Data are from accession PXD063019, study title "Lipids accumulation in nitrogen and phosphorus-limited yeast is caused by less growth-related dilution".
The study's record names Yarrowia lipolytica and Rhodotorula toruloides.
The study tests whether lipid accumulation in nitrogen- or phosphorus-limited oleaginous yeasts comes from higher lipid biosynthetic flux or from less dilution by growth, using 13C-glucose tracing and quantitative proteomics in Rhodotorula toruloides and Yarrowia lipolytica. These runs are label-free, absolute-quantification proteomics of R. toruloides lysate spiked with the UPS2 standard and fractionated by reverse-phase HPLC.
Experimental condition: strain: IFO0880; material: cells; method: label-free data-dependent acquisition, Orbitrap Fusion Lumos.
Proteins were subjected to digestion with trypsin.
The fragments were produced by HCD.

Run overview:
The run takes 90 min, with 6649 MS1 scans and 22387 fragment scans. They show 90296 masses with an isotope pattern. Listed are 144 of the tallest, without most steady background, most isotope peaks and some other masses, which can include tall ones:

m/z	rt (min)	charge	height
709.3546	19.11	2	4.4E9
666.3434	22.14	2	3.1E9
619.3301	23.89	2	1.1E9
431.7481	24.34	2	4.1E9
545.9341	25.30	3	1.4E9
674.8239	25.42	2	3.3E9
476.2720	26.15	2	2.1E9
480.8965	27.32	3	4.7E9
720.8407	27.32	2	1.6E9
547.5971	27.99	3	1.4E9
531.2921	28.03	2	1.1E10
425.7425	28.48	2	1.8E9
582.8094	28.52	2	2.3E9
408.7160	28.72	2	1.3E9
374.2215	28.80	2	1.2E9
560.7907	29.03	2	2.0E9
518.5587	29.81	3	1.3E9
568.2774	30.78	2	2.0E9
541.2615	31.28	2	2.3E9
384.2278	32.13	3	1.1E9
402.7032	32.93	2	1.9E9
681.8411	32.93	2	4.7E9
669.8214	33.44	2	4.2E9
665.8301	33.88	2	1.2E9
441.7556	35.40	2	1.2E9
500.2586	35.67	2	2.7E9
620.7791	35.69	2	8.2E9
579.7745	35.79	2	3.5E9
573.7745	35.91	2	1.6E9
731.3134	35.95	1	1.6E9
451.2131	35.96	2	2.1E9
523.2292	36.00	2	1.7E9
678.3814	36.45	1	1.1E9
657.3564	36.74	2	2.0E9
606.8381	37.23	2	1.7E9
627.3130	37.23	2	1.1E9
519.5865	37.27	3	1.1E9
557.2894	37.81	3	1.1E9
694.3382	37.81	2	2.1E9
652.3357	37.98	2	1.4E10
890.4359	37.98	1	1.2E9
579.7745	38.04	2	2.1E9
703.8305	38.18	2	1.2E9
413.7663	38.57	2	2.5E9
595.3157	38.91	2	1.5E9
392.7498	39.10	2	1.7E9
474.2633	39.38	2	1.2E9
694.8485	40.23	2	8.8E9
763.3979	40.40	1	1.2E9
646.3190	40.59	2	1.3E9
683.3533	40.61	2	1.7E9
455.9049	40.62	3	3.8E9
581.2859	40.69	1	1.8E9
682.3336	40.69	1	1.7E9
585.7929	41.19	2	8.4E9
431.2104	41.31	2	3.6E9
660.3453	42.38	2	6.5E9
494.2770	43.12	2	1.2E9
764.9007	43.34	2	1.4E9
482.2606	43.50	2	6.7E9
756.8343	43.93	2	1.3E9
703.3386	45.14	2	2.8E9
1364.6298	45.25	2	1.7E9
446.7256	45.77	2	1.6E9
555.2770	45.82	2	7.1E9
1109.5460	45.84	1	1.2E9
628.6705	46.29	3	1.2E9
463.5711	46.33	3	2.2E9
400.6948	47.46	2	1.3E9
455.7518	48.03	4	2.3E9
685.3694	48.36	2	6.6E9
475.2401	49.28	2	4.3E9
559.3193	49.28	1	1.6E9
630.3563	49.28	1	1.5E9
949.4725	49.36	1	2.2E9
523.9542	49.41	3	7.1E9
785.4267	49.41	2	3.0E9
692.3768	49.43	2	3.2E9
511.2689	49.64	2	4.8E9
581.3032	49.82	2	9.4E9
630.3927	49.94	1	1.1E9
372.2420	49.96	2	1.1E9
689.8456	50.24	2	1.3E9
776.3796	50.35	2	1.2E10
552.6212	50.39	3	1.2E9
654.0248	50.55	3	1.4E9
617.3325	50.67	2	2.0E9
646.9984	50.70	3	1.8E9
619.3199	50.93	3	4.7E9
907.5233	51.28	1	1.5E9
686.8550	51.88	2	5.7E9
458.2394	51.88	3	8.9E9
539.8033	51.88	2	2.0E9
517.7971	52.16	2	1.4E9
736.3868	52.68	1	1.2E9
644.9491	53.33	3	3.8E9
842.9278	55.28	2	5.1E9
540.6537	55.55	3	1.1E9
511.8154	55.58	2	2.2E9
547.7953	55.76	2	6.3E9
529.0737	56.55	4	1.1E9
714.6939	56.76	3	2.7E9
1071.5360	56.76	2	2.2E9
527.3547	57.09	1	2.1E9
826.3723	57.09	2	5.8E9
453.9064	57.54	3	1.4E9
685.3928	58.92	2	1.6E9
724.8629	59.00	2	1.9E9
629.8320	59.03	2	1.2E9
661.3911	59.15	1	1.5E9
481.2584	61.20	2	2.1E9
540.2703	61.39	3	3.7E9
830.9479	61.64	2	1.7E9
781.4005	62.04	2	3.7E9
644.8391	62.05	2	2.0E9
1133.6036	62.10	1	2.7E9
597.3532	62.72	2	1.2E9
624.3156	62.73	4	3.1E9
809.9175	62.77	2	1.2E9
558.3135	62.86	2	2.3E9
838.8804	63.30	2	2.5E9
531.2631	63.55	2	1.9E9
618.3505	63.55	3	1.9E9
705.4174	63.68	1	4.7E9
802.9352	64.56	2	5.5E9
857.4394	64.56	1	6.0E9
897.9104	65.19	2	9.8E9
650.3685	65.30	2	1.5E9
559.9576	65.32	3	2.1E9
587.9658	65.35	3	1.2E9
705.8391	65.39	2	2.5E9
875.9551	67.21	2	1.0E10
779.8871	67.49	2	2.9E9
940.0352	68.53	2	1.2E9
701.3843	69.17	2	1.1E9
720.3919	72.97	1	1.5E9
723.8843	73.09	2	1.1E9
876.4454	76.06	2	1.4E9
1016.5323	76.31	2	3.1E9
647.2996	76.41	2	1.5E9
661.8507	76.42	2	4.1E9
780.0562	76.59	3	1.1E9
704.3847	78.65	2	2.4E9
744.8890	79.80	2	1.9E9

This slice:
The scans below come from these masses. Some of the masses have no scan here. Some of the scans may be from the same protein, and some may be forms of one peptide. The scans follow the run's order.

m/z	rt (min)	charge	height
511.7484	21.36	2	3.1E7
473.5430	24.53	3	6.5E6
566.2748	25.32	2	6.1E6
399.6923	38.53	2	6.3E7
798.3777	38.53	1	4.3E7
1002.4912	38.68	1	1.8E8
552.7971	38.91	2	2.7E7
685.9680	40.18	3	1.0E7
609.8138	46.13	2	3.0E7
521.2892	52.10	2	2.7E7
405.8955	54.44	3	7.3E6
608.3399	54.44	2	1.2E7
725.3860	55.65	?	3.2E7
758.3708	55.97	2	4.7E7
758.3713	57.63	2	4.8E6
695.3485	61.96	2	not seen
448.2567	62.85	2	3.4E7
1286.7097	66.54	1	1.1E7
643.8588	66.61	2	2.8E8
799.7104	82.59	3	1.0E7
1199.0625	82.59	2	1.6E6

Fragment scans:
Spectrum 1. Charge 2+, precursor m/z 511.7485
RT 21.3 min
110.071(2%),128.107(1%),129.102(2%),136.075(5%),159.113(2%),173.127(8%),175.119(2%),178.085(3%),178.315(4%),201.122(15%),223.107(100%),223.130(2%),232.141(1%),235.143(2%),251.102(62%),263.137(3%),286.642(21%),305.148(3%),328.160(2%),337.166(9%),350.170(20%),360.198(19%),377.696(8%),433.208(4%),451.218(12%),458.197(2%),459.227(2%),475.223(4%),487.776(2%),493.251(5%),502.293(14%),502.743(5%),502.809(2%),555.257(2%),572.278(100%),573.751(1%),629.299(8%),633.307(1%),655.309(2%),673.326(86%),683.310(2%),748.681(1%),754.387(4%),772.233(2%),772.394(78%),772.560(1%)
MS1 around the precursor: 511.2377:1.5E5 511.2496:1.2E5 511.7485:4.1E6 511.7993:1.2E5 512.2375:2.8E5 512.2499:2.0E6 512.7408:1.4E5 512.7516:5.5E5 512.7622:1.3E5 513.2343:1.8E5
Ion assignments: y1 (175.12) | y2 (232.14) | y3 (360.20) | y4 (475.22) | y5 (572.28) | y5^2 (286.64) | y6 (673.33) | y6^2 (337.17) | y7 (772.39) | b2 (251.10) | b3 (350.17) | b4 (451.22) | y4-NH3 (458.20) | y5-NH3 (555.26) | y6-H2O (655.31) | y6-H2O^2 (328.16) | y7-H2O (754.39) | y7-H2O^2 (377.70) | y8-H2O^2 (459.23) | b4-H2O (433.21) | a2 (223.11) | precursor-H2O^2 (502.74) | int. VT-CO (173.13) | int. VT (201.12) | int. YV-CO (235.14) | int. YV (263.14) | immonium Y (136.08)
Hits:
#1 SYVTPDQGR	99%
Source protein: RNA helicase (FGENESH: predicted gene_14.60, A0A0K3CLW6)

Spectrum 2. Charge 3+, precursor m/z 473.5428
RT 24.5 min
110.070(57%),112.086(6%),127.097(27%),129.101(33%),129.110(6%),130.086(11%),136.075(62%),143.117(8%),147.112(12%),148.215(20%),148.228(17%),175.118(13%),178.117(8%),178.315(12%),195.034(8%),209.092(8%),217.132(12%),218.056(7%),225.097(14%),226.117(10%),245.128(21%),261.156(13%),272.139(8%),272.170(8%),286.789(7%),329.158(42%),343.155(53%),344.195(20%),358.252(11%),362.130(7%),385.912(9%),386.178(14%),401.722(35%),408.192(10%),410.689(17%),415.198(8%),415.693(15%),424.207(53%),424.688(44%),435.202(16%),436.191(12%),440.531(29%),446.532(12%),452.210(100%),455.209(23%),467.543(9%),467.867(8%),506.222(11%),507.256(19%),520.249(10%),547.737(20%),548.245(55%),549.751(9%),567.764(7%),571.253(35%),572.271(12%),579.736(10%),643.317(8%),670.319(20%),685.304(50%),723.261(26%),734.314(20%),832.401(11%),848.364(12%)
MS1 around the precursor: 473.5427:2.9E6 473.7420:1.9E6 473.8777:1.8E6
Ion assignments: y1 (147.11) | y2 (261.16) | y3 (408.19) | y4 (571.25) | y5 (734.31) | y6^2 (436.19) | y9^3 (435.20) | b4 (548.25) | b5 (685.30) | b5^2 (343.16) | b6 (848.36) | b6^2 (424.69) | b7^2 (506.22) | b8^2 (579.74) | y1-H2O (129.10) | y1-NH3 (130.09) | y4-CH4SO (507.26) | y5-CH4SO (670.32) | a4 (520.25) | precursor-CH4SO^3 (452.21) | precursor-H2O^3 (467.54) | precursor-NH3^3 (467.87) | immonium H (110.07) | immonium R-NH3 (112.09) | immonium Y (136.08)
Hits:
#1 DRFEHYYM(ox)NK	99%
Source protein: Cullin-1 (AAT19DRAFT_10797, A0A2S9ZY05)

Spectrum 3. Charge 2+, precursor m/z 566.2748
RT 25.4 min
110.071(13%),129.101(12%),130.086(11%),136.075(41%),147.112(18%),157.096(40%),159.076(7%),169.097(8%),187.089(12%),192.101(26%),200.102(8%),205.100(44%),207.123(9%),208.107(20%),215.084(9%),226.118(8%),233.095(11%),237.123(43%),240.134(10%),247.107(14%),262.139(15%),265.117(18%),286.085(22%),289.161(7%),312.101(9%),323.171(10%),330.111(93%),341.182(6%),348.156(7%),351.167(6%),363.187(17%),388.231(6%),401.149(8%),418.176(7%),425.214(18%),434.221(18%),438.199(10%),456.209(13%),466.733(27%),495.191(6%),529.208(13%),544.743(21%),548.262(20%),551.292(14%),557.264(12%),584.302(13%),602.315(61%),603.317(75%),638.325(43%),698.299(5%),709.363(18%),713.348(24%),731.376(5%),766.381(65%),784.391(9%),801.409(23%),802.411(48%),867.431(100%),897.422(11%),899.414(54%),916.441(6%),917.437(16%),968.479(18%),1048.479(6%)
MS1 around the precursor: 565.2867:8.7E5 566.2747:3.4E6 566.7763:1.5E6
Ion assignments: y2 (289.16) | y3 (388.23) | y4 (551.29) | y5 (638.33) | y6 (709.36) | y7 (766.38) | y8 (867.43) | y8^2 (434.22) | y9 (968.48) | b2 (265.12) | y8-H2O^2 (425.21) | b2-H2O (247.11) | b3-H2O (348.16) | a2 (237.12) | precursor-H2O^2 (557.26) | immonium Y (136.08)
Hits:
#1 YTTGASYVNR	99%
Source protein: Cullin-1 (AAT19DRAFT_10797, A0A2S9ZY05)

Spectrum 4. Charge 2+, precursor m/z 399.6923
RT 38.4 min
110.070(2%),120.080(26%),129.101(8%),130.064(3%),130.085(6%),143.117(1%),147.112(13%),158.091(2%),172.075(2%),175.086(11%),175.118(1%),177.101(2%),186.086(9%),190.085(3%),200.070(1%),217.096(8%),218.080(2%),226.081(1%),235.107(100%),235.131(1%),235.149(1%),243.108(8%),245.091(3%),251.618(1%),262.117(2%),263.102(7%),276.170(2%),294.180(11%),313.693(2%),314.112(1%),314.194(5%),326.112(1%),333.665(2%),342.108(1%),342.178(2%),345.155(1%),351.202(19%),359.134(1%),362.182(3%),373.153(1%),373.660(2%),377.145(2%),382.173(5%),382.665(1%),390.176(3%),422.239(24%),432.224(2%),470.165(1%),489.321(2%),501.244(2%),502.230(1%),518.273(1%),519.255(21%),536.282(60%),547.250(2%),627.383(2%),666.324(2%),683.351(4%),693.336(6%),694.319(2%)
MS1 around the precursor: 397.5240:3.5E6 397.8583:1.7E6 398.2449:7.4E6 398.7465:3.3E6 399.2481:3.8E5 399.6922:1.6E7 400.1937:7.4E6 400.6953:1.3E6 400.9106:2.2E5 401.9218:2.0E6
Ion assignments: y1 (147.11) | y2 (294.18) | y3 (351.20) | y4 (422.24) | y5 (536.28) | y6 (683.35) | y6^2 (342.18) | b2 (263.10) | b3 (377.15) | y1-H2O (129.10) | y1-NH3 (130.09) | y2-H2O (276.17) | y5-NH3 (519.26) | y6-NH3 (666.32) | y6-NH3^2 (333.67) | b2-H2O (245.09) | b3-H2O (359.13) | a2 (235.11) | int. NA-CO (158.09) | int. NA (186.09) | int. NAG (243.11) | int. FN (262.12) | int. FNAG (390.18) | immonium F (120.08)
Hits:
#1 DFNAGFK	99%
Source protein: Cullin-1 (AAT19DRAFT_10797, A0A2S9ZY05)

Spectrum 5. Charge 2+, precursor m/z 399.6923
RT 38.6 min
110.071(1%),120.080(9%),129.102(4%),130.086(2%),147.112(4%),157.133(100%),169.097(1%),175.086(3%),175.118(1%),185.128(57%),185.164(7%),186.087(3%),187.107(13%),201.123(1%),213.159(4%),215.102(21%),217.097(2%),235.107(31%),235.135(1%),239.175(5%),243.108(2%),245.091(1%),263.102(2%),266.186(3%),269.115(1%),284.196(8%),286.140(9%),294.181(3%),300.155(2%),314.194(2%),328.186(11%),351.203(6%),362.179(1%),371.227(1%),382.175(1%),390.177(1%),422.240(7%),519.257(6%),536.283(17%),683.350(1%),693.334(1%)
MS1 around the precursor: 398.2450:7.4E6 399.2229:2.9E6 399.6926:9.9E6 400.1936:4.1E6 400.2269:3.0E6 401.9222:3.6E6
Same precursor as scan 4 and at about the same time. The peaks in common include scan 4's b2, y1, y2, y3, y4, y5 and y6.
Ion assignments: y1 (147.11) | y2 (294.18) | y3 (351.20) | y4 (422.24) | y5 (536.28) | y6 (683.35) | b2 (263.10) | y1-H2O (129.10) | y1-NH3 (130.09) | y5-NH3 (519.26) | b2-H2O (245.09) | a2 (235.11) | int. NAG (243.11) | int. FNAG (390.18) | immonium F (120.08)
Hits:
#1 DFNAGFK	99%
Source protein: Cullin-1 (AAT19DRAFT_10797, A0A2S9ZY05)

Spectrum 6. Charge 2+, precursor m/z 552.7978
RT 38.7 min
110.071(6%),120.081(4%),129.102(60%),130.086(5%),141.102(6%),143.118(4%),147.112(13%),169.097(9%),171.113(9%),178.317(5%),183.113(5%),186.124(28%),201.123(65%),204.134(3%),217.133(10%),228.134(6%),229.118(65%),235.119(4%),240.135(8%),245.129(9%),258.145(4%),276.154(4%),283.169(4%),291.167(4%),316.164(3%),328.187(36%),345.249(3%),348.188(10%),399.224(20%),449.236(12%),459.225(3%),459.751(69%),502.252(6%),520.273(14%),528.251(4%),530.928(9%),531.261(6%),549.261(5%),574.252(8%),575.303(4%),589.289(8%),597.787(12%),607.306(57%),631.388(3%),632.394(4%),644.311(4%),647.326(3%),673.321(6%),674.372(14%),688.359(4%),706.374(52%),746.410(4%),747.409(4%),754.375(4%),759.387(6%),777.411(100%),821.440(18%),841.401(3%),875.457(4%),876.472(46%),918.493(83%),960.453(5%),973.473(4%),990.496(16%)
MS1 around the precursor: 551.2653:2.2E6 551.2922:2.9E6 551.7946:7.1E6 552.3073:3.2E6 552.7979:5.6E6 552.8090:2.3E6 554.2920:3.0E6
Ion assignments: y1 (147.11) | y2 (204.13) | y3 (291.17) | y4 (348.19) | y5 (449.24) | y6 (520.27) | y7 (607.31) | y8 (706.37) | y9 (777.41) | y10 (876.47) | b2 (229.12) | b3 (328.19) | b4 (399.22) | y1-H2O (129.10) | y1-NH3 (130.09) | y2-H2O (186.12) | y7-H2O (589.29) | y8-H2O (688.36) | a2 (201.12) | int. VA-CO (143.12) | int. VA (171.11) | int. AVS-H2O (240.14) | int. AVS (258.15)
Hits:
#1 DLVAVSATGSGK	99%
Source protein: RNA helicase (FGENESH: predicted gene_14.60, A0A0K3CLW6)

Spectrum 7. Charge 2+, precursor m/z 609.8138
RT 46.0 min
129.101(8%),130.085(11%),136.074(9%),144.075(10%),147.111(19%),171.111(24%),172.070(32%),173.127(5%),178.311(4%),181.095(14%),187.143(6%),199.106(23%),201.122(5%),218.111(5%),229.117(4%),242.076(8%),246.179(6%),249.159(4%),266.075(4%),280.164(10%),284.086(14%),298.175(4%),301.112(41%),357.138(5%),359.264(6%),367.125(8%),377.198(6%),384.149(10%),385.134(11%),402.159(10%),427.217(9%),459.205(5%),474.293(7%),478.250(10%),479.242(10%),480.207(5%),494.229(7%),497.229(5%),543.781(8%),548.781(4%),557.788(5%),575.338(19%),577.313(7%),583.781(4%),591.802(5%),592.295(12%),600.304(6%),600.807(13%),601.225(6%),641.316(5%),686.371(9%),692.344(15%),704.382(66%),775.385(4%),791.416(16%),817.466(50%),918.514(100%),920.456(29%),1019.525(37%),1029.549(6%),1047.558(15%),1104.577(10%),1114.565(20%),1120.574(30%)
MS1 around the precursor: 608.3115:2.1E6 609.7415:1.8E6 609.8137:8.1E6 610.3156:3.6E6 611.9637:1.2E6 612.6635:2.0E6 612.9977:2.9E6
Ion assignments: y1 (147.11) | y2 (246.18) | y3 (359.26) | y4 (474.29) | y5 (575.34) | y6 (704.38) | y7 (817.47) | y8 (918.51) | y9 (1047.56) | y10 (1104.58) | b2 (172.07) | b3 (301.11) | b4 (402.16) | y1-H2O (129.10) | y1-NH3 (130.09) | y6-H2O (686.37) | y9-H2O (1029.55) | y10-H2O^2 (543.78) | b3-NH3 (284.09) | b4-H2O (384.15) | b4-NH3 (385.13) | b5-H2O (497.23) | a2 (144.08) | precursor-H2O^2 (600.81) | int. DL-CO (201.12) | int. DL (229.12) | int. IETD (459.21)
Hits:
#1 NGETIETDLVK	99%
Source protein: Cullin-1 (AAT19DRAFT_10797, A0A2S9ZY05)

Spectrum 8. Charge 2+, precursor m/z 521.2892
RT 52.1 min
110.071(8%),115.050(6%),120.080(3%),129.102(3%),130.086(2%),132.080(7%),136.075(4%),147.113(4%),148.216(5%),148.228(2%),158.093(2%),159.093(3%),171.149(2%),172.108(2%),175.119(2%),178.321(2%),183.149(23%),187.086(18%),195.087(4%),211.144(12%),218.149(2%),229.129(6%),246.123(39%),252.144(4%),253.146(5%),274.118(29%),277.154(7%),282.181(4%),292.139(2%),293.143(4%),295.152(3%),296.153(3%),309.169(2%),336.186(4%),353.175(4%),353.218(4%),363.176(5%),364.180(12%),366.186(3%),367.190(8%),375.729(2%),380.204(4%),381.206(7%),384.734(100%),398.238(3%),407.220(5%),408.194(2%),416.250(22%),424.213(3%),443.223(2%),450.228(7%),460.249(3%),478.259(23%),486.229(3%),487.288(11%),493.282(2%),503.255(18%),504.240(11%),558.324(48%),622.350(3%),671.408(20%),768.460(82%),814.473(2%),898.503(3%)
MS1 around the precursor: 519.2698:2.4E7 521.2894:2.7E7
Ion assignments: y1 (147.11) | y2 (218.15) | y4 (416.25) | y5 (487.29) | y6 (558.32) | y7 (671.41) | y8 (768.46) | y8^2 (384.73) | b2 (274.12) | y1-H2O (129.10) | y1-NH3 (130.09) | y4-H2O (398.24) | y8-H2O^2 (375.73) | a2 (246.12) | int. PL-CO (183.15) | int. PL (211.14) | int. PLA (282.18) | int. PLAA (353.22) | immonium W (159.09)
Hits:
#1 SWPLAAPTAK	99%
Source protein: Cullin-1 (AAT19DRAFT_10797, A0A2S9ZY05)

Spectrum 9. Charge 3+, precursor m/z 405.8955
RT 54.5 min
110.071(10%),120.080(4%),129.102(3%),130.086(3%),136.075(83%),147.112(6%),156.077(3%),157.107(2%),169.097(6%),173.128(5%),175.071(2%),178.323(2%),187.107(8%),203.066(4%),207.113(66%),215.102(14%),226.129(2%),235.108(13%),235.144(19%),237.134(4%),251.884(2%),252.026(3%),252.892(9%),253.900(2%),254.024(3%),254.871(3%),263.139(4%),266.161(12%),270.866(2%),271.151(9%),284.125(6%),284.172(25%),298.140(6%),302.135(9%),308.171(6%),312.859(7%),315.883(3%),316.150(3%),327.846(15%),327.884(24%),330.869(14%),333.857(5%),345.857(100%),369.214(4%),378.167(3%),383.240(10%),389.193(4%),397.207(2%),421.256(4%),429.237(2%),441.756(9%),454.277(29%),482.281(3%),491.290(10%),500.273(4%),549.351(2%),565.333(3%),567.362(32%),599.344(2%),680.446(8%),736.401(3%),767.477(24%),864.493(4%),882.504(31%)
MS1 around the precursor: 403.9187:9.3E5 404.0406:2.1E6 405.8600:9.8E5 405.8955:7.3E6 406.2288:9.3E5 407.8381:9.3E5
Ion assignments: y1 (147.11) | y2 (284.17) | y3 (383.24) | y4 (454.28) | y5 (567.36) | y6 (680.45) | y7 (767.48) | y8 (882.50) | y8^2 (441.76) | y9^2 (491.29) | b2 (235.11) | y1-H2O (129.10) | y1-NH3 (130.09) | y2-H2O (266.16) | y8-H2O (864.49) | y9-H2O^2 (482.28) | a2 (207.11) | int. DS-CO (175.07) | int. VD-CO (187.11) | int. DS (203.07) | int. VD (215.10) | int. YV-CO (235.14) | int. VH (237.13) | int. YV (263.14) | int. VDS-H2O (284.13) | int. DSL-H2O (298.14) | int. VDS (302.14) | int. AVH (308.17) | int. DSL (316.15) | int. YVD (378.17) | int. LAVH (421.26) | int. DSLL (429.24) | immonium H (110.07) | immonium Y (136.08)
Hits:
#1 AYVDSLLAVHK	99%
Source protein: Cullin-1 (AAT19DRAFT_10797, A0A2S9ZY05)

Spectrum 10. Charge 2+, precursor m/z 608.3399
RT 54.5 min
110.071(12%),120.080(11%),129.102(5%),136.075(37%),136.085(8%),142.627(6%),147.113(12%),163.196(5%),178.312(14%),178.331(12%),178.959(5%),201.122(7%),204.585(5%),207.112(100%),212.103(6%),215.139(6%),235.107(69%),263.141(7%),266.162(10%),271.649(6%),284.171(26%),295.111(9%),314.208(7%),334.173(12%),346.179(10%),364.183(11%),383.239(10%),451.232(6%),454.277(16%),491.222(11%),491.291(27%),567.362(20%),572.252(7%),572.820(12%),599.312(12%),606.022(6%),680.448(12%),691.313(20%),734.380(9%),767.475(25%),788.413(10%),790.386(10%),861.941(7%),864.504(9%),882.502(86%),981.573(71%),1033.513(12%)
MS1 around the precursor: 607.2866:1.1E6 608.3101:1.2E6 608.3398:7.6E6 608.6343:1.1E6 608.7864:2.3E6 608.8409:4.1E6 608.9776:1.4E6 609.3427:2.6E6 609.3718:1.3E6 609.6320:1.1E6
Same neutral mass as scan 9, at another charge and at about the same time. Recurring here: that scan's y2, y3, y4, y5, y6, y7, y8 and y9^2.
Ion assignments: y1 (147.11) | y2 (284.17) | y3 (383.24) | y4 (454.28) | y5 (567.36) | y6 (680.45) | y7 (767.48) | y8 (882.50) | y9 (981.57) | y9^2 (491.29) | y10^2 (572.82) | b2 (235.11) | b3 (334.17) | y1-H2O (129.10) | y2-H2O (266.16) | y8-H2O (864.50) | a2 (207.11) | int. SL (201.12) | int. YV (263.14) | int. SLL (314.21) | immonium H (110.07) | immonium Y (136.08)
Hits:
#1 AYVDSLLAVHK	99%
Source protein: Cullin-1 (AAT19DRAFT_10797, A0A2S9ZY05)

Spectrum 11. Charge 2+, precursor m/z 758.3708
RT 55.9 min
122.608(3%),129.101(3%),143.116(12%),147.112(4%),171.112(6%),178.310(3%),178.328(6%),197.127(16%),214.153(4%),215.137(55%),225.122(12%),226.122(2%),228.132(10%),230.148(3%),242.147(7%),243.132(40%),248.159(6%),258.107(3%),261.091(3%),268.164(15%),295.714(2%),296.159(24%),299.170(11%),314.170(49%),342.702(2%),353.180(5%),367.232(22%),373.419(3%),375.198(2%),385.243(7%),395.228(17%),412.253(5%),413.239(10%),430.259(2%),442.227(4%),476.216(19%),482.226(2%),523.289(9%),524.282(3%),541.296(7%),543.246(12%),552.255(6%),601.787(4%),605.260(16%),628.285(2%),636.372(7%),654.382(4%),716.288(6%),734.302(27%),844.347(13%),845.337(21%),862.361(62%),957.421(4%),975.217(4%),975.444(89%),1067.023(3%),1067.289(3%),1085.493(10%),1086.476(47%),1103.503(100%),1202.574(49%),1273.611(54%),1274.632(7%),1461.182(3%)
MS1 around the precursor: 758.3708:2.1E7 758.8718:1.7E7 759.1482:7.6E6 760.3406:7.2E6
Ion assignments: y1 (147.11) | y2 (248.16) | y3 (476.22) | y4 (605.26) | y5 (734.30) | y6 (862.36) | y7 (975.44) | y8 (1103.50) | y8^2 (552.26) | y9 (1202.57) | y9^2 (601.79) | y10 (1273.61) | b2 (243.13) | b3 (314.17) | b4 (413.24) | b5 (541.30) | b6 (654.38) | y1-H2O (129.10) | y2-H2O (230.15) | y5-H2O (716.29) | y6-H2O (844.35) | y6-NH3 (845.34) | y8-H2O (1085.49) | y8-NH3 (1086.48) | y8-H2O^2 (543.25) | b2-H2O (225.12) | b3-H2O (296.16) | b4-H2O (395.23) | b5-H2O (523.29) | b6-H2O (636.37) | a2 (215.14) | a4 (385.24) | int. AV-CO (143.12) | int. AV (171.11) | int. QI-CO (214.15) | int. VQ (228.13) | int. QI (242.15) | int. QE (258.11) | int. AVQ (299.17) | int. LAVQ (412.25)
Hits:
#1 ELAVQIQEEC(nem)TK	99%
Source protein: RNA helicase (FGENESH: predicted gene_14.60, A0A0K3CLW6)

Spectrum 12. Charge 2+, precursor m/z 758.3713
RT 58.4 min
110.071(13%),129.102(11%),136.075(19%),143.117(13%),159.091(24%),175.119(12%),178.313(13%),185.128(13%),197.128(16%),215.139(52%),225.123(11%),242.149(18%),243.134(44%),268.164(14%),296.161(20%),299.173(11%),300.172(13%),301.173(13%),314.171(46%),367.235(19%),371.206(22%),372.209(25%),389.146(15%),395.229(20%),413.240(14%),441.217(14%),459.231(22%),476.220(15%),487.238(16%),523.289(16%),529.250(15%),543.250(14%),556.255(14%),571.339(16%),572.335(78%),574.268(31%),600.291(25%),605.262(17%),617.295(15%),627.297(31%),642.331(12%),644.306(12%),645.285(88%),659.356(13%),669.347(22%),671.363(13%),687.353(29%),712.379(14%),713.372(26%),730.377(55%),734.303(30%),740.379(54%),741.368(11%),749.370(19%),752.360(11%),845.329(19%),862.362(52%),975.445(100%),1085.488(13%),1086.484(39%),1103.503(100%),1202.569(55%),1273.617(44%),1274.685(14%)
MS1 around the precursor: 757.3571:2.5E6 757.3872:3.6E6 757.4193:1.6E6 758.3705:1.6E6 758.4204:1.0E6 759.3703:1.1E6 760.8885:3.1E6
Same precursor as scan 11, but 3 min later. The peaks in common include that scan's y3, y4, y5, y6, y7, y8, y9 and y10.
Ion assignments: y3 (476.22) | y4 (605.26) | y5 (734.30) | y6 (862.36) | y7 (975.45) | y8 (1103.50) | y9 (1202.57) | y10 (1273.62) | b2 (243.13) | b3 (314.17) | b4 (413.24) | y1-H2O (129.10) | y6-NH3 (845.33) | y8-H2O (1085.49) | y8-NH3 (1086.48) | y8-H2O^2 (543.25) | b2-H2O (225.12) | b3-H2O (296.16) | b4-H2O (395.23) | b5-H2O (523.29) | a2 (215.14) | precursor-H2O^2 (749.37) | int. LA (185.13) | int. QI (242.15) | int. AVQ (299.17)
Hits:
#1 ELAVQIQEEC(nem)TK	99%
Source protein: RNA helicase (FGENESH: predicted gene_14.60, A0A0K3CLW6)

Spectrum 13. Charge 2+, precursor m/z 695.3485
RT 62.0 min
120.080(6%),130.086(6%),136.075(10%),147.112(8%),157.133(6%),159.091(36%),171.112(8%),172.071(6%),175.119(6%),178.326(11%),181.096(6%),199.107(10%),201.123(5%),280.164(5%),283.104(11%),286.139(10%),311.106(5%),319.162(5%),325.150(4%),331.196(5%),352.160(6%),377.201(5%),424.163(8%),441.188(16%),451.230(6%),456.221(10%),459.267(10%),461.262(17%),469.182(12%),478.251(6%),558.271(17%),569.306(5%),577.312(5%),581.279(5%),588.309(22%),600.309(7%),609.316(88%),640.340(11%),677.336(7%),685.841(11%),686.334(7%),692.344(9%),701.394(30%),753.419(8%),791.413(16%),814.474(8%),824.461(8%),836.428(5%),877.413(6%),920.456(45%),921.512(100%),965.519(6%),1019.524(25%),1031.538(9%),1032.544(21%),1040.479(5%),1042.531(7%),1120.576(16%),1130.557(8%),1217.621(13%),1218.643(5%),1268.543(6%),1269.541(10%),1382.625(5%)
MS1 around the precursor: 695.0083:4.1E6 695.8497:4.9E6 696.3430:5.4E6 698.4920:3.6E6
Ion assignments: y1 (147.11) | y3 (319.16) | y4 (456.22) | y5 (569.31) | y6 (640.34) | y7 (753.42) | y8 (824.46) | y9 (921.51) | y9^2 (461.26) | b3 (283.10) | b4 (469.18) | y1-NH3 (130.09) | a4 (441.19) | precursor-H2O^2 (686.33) | immonium W (159.09)
Hits:
#1 QD(-h2o)GWPALAIHGDK	85%
Source protein: RNA helicase (FGENESH: predicted gene_14.60, A0A0K3CLW6)
Likely interfering peptide: GNPTVEVDVTTEK, 2+, precursor 694.85. Ions: b2 (172.07) | y3 (377.20) | y4 (478.25) | y6 (692.34) | y7 (791.41) | y8 (920.46) | y9 (1019.52) | y10 (1120.58) | y11 (1217.62)

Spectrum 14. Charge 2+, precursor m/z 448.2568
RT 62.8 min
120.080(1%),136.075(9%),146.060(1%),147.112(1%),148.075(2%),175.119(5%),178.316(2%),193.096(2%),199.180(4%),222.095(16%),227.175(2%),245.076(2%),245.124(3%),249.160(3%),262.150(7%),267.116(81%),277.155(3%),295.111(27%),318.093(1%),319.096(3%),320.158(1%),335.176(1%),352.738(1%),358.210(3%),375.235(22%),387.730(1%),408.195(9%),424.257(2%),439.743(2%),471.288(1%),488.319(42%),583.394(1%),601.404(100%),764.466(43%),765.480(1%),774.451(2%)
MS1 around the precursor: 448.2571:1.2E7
Ion assignments: y1 (175.12) | y2 (262.15) | y3 (375.24) | y4 (488.32) | y5 (601.40) | y6 (764.47) | b2 (295.11) | b3 (408.20) | y2-NH3 (245.12) | y3-NH3 (358.21) | y4-NH3 (471.29) | y5-H2O (583.39) | a2 (267.12) | precursor-NH3^2 (439.74) | int. LL-CO (199.18) | int. LL (227.18) | int. YL-CO (249.16) | int. YL (277.16) | immonium Y (136.08)
Hits:
#1 MYLLLSR	99%
Source protein: Cullin-1 (AAT19DRAFT_10797, A0A2S9ZY05)

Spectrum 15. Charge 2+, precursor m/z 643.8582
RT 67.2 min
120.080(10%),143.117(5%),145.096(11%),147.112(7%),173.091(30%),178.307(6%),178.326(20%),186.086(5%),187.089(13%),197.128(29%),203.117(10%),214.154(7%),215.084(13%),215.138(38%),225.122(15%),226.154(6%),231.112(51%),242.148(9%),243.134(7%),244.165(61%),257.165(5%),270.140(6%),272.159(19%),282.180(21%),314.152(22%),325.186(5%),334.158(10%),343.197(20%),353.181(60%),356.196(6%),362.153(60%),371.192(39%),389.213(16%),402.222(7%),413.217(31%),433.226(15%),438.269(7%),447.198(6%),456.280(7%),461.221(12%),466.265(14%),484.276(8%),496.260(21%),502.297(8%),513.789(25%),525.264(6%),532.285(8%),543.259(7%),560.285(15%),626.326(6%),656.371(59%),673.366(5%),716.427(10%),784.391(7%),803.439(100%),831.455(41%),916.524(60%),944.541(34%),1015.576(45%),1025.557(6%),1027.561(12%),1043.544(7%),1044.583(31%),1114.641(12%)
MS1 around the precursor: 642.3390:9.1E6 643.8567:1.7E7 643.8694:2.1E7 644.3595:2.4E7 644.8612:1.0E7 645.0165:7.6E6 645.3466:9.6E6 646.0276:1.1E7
Ion assignments: y1 (147.11) | y2 (244.17) | y6 (656.37) | y7 (803.44) | y7^2 (402.22) | y8 (916.52) | y9 (1044.58) | b2 (243.13) | b3 (371.19) | b4 (484.28) | b9 (1043.54) | y2-H2O (226.15) | y9-NH3 (1027.56) | b2-H2O (225.12) | b3-H2O (353.18) | b4-H2O (466.27) | a2 (215.14) | a3 (343.20) | a4 (456.28) | int. GQ (186.09) | int. IQ-CO (214.15) | int. IQ (242.15) | int. NIP (325.19) | int. GQNI (413.22) | int. FGQN (447.20) | immonium F (120.08)
Hits:
#1 EIQIFGQNIPK	99%
Source protein: RNA helicase (FGENESH: predicted gene_14.60, A0A0K3CLW6)

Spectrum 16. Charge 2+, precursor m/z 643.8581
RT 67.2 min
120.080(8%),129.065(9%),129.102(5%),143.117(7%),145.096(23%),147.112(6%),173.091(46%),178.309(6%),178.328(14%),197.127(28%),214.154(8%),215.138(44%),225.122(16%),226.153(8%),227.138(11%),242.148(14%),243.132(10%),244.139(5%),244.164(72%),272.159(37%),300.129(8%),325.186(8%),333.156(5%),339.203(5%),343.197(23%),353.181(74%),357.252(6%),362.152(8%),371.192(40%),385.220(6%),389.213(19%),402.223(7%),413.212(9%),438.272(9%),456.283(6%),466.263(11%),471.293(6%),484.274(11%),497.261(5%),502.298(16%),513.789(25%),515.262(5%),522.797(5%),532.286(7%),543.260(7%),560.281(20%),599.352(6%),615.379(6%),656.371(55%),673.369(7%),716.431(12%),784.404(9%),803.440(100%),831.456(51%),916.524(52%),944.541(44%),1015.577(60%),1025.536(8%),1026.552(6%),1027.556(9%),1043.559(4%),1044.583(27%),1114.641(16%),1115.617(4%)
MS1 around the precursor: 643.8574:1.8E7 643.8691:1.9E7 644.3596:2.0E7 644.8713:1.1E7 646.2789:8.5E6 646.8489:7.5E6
The same precursor as scan 15 and at about the same time. Shared peaks include that scan's b9, y1, y2, y6, y7, y7^2, y8 and y9.
Ion assignments: y1 (147.11) | y2 (244.16) | y3 (357.25) | y4 (471.29) | y5 (599.35) | y6 (656.37) | y7 (803.44) | y7^2 (402.22) | y8 (916.52) | y9 (1044.58) | y9^2 (522.80) | b2 (243.13) | b3 (371.19) | b4 (484.27) | b9 (1043.56) | y1-H2O (129.10) | y2-H2O (226.15) | y2-NH3 (227.14) | y9-NH3 (1027.56) | b2-H2O (225.12) | b3-H2O (353.18) | b4-H2O (466.26) | b9-H2O (1025.54) | a2 (215.14) | a3 (343.20) | a4 (456.28) | int. IQ-CO (214.15) | int. IQ (242.15) | int. GQN (300.13) | int. NIP (325.19) | int. FGQ (333.16) | int. GQNI (413.21) | int. IQIF (502.30) | immonium F (120.08)
Hits:
#1 EIQIFGQNIPK	99%
Source protein: RNA helicase (FGENESH: predicted gene_14.60, A0A0K3CLW6)

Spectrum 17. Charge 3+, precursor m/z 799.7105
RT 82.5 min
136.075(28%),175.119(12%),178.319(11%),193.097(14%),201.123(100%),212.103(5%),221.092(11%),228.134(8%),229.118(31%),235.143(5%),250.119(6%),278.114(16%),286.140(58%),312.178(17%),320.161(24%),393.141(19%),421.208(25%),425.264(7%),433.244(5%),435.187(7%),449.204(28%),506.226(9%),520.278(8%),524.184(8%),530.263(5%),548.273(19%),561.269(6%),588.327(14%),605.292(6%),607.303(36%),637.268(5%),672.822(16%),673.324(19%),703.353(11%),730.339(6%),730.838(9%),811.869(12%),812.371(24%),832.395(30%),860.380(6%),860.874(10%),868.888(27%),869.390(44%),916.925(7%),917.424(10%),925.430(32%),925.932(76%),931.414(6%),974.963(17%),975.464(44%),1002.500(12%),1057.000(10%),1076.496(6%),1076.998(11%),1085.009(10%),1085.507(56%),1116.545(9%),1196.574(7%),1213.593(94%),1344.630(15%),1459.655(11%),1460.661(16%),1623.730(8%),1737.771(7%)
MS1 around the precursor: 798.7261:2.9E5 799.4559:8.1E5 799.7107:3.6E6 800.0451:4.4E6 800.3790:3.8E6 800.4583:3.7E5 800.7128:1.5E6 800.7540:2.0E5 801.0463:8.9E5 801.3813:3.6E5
Ion assignments: y1 (175.12) | y2 (312.18) | y3 (425.26) | y4 (588.33) | y5 (703.35) | y6 (832.40) | y8 (1002.50) | y9 (1116.55) | y10 (1213.59) | y10^2 (607.30) | y11 (1344.63) | y11^2 (672.82) | y12 (1459.66) | y12^2 (730.34) | y13^2 (811.87) | y14^2 (868.89) | y15^2 (925.43) | y16^2 (974.96) | y18^2 (1085.01) | b2 (229.12) | b3 (286.14) | b4 (449.20) | b5 (548.27) | y10-NH3 (1196.57) | y14-NH3^2 (860.38) | y15-NH3^2 (916.93) | y18-NH3^2 (1076.50) | b5-H2O (530.26) | a2 (201.12) | a4 (421.21) | a5 (520.28) | int. GY-CO (193.10) | int. PN (212.10) | int. GY (221.09) | int. IN (228.13) | int. NY-CO (250.12) | int. NY (278.11) | int. GYV (320.16) | int. NYD (393.14) | int. IGYV (433.24) | int. INYD (506.23) | int. NYDM (524.18) | immonium Y (136.08) | y11^2+i (673.32) | y12^2+i (730.84) | y14^2+i (869.39) | y15-NH3^2+i (917.42) | y18-NH3^2+i (1077.00) | y12+i (1460.66)
Hits:
#1 DIGYVINYDMPNGIEDYIHR	99%
Source protein: RNA helicase (FGENESH: predicted gene_14.60, A0A0K3CLW6)

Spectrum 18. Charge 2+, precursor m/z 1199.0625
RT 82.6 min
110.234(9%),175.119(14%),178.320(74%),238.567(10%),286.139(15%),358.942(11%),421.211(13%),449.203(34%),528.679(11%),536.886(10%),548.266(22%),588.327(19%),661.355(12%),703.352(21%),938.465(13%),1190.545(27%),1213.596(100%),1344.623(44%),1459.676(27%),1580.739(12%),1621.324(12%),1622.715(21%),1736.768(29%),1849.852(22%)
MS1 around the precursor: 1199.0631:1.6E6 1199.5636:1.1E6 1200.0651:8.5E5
Same neutral mass as scan 17, at another charge and at about the same time. Recurring here: scan 17's b4, b5, y1, y4, y5, y10, y11 and y12.
Ion assignments: y1 (175.12) | y4 (588.33) | y5 (703.35) | y10 (1213.60) | y11 (1344.62) | y12 (1459.68) | y13 (1622.72) | y14 (1736.77) | y15 (1849.85) | b3 (286.14) | b4 (449.20) | b5 (548.27) | b6 (661.36) | b8 (938.47) | a4 (421.21) | precursor-NH3^2 (1190.55)
Hits:
#1 DIGYVINYDMPNGIEDYIHR	99%
Source protein: RNA helicase (FGENESH: predicted gene_14.60, A0A0K3CLW6)

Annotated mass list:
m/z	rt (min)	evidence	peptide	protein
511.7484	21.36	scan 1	SYVTPDQGR	RNA helicase (A0A0K3CLW6)
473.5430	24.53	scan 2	DRFEHYYM(ox)NK	Cullin-1 (A0A2S9ZY05)
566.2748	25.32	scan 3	YTTGASYVNR	Cullin-1 (A0A2S9ZY05)
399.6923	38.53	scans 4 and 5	DFNAGFK	Cullin-1 (A0A2S9ZY05)
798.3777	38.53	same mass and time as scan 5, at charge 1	DFNAGFK	Cullin-1 (A0A2S9ZY05)
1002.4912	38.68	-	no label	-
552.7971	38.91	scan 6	DLVAVSATGSGK	RNA helicase (A0A0K3CLW6)
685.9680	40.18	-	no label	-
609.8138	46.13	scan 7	NGETIETDLVK	Cullin-1 (A0A2S9ZY05)
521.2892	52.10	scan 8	SWPLAAPTAK	Cullin-1 (A0A2S9ZY05)
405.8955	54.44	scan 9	AYVDSLLAVHK	Cullin-1 (A0A2S9ZY05)
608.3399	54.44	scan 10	AYVDSLLAVHK	Cullin-1 (A0A2S9ZY05)
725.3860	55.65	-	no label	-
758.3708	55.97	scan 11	ELAVQIQEEC(nem)TK	RNA helicase (A0A0K3CLW6)
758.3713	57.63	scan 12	ELAVQIQEEC(nem)TK	RNA helicase (A0A0K3CLW6)
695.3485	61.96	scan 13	QD(-h2o)GWPALAIHGDK	RNA helicase (A0A0K3CLW6)
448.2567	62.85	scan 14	MYLLLSR	Cullin-1 (A0A2S9ZY05)
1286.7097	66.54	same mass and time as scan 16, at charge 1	EIQIFGQNIPK	RNA helicase (A0A0K3CLW6)
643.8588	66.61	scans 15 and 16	EIQIFGQNIPK	RNA helicase (A0A0K3CLW6)
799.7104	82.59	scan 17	DIGYVINYDMPNGIEDYIHR	RNA helicase (A0A0K3CLW6)
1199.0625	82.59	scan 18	DIGYVINYDMPNGIEDYIHR	RNA helicase (A0A0K3CLW6)

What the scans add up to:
- Scans 1, 6, 11, 12, 13, 15, 16, 17 and 18: 6 peptides of RNA helicase (FGENESH: predicted gene_14.60, A0A0K3CLW6). These scans cover residues 108-118, 160-171, 205-216, 389-401, 435-454 and 469-477 of its 556 residues.
- Scans 2, 3, 4, 5, 7, 8, 9, 10 and 14: 7 peptides of Cullin-1 (AAT19DRAFT_10797, A0A2S9ZY05). These scans cover residues 121-130, 194-204, 322-328, 384-394, 532-538, 563-572 and 584-593 of its 809 residues.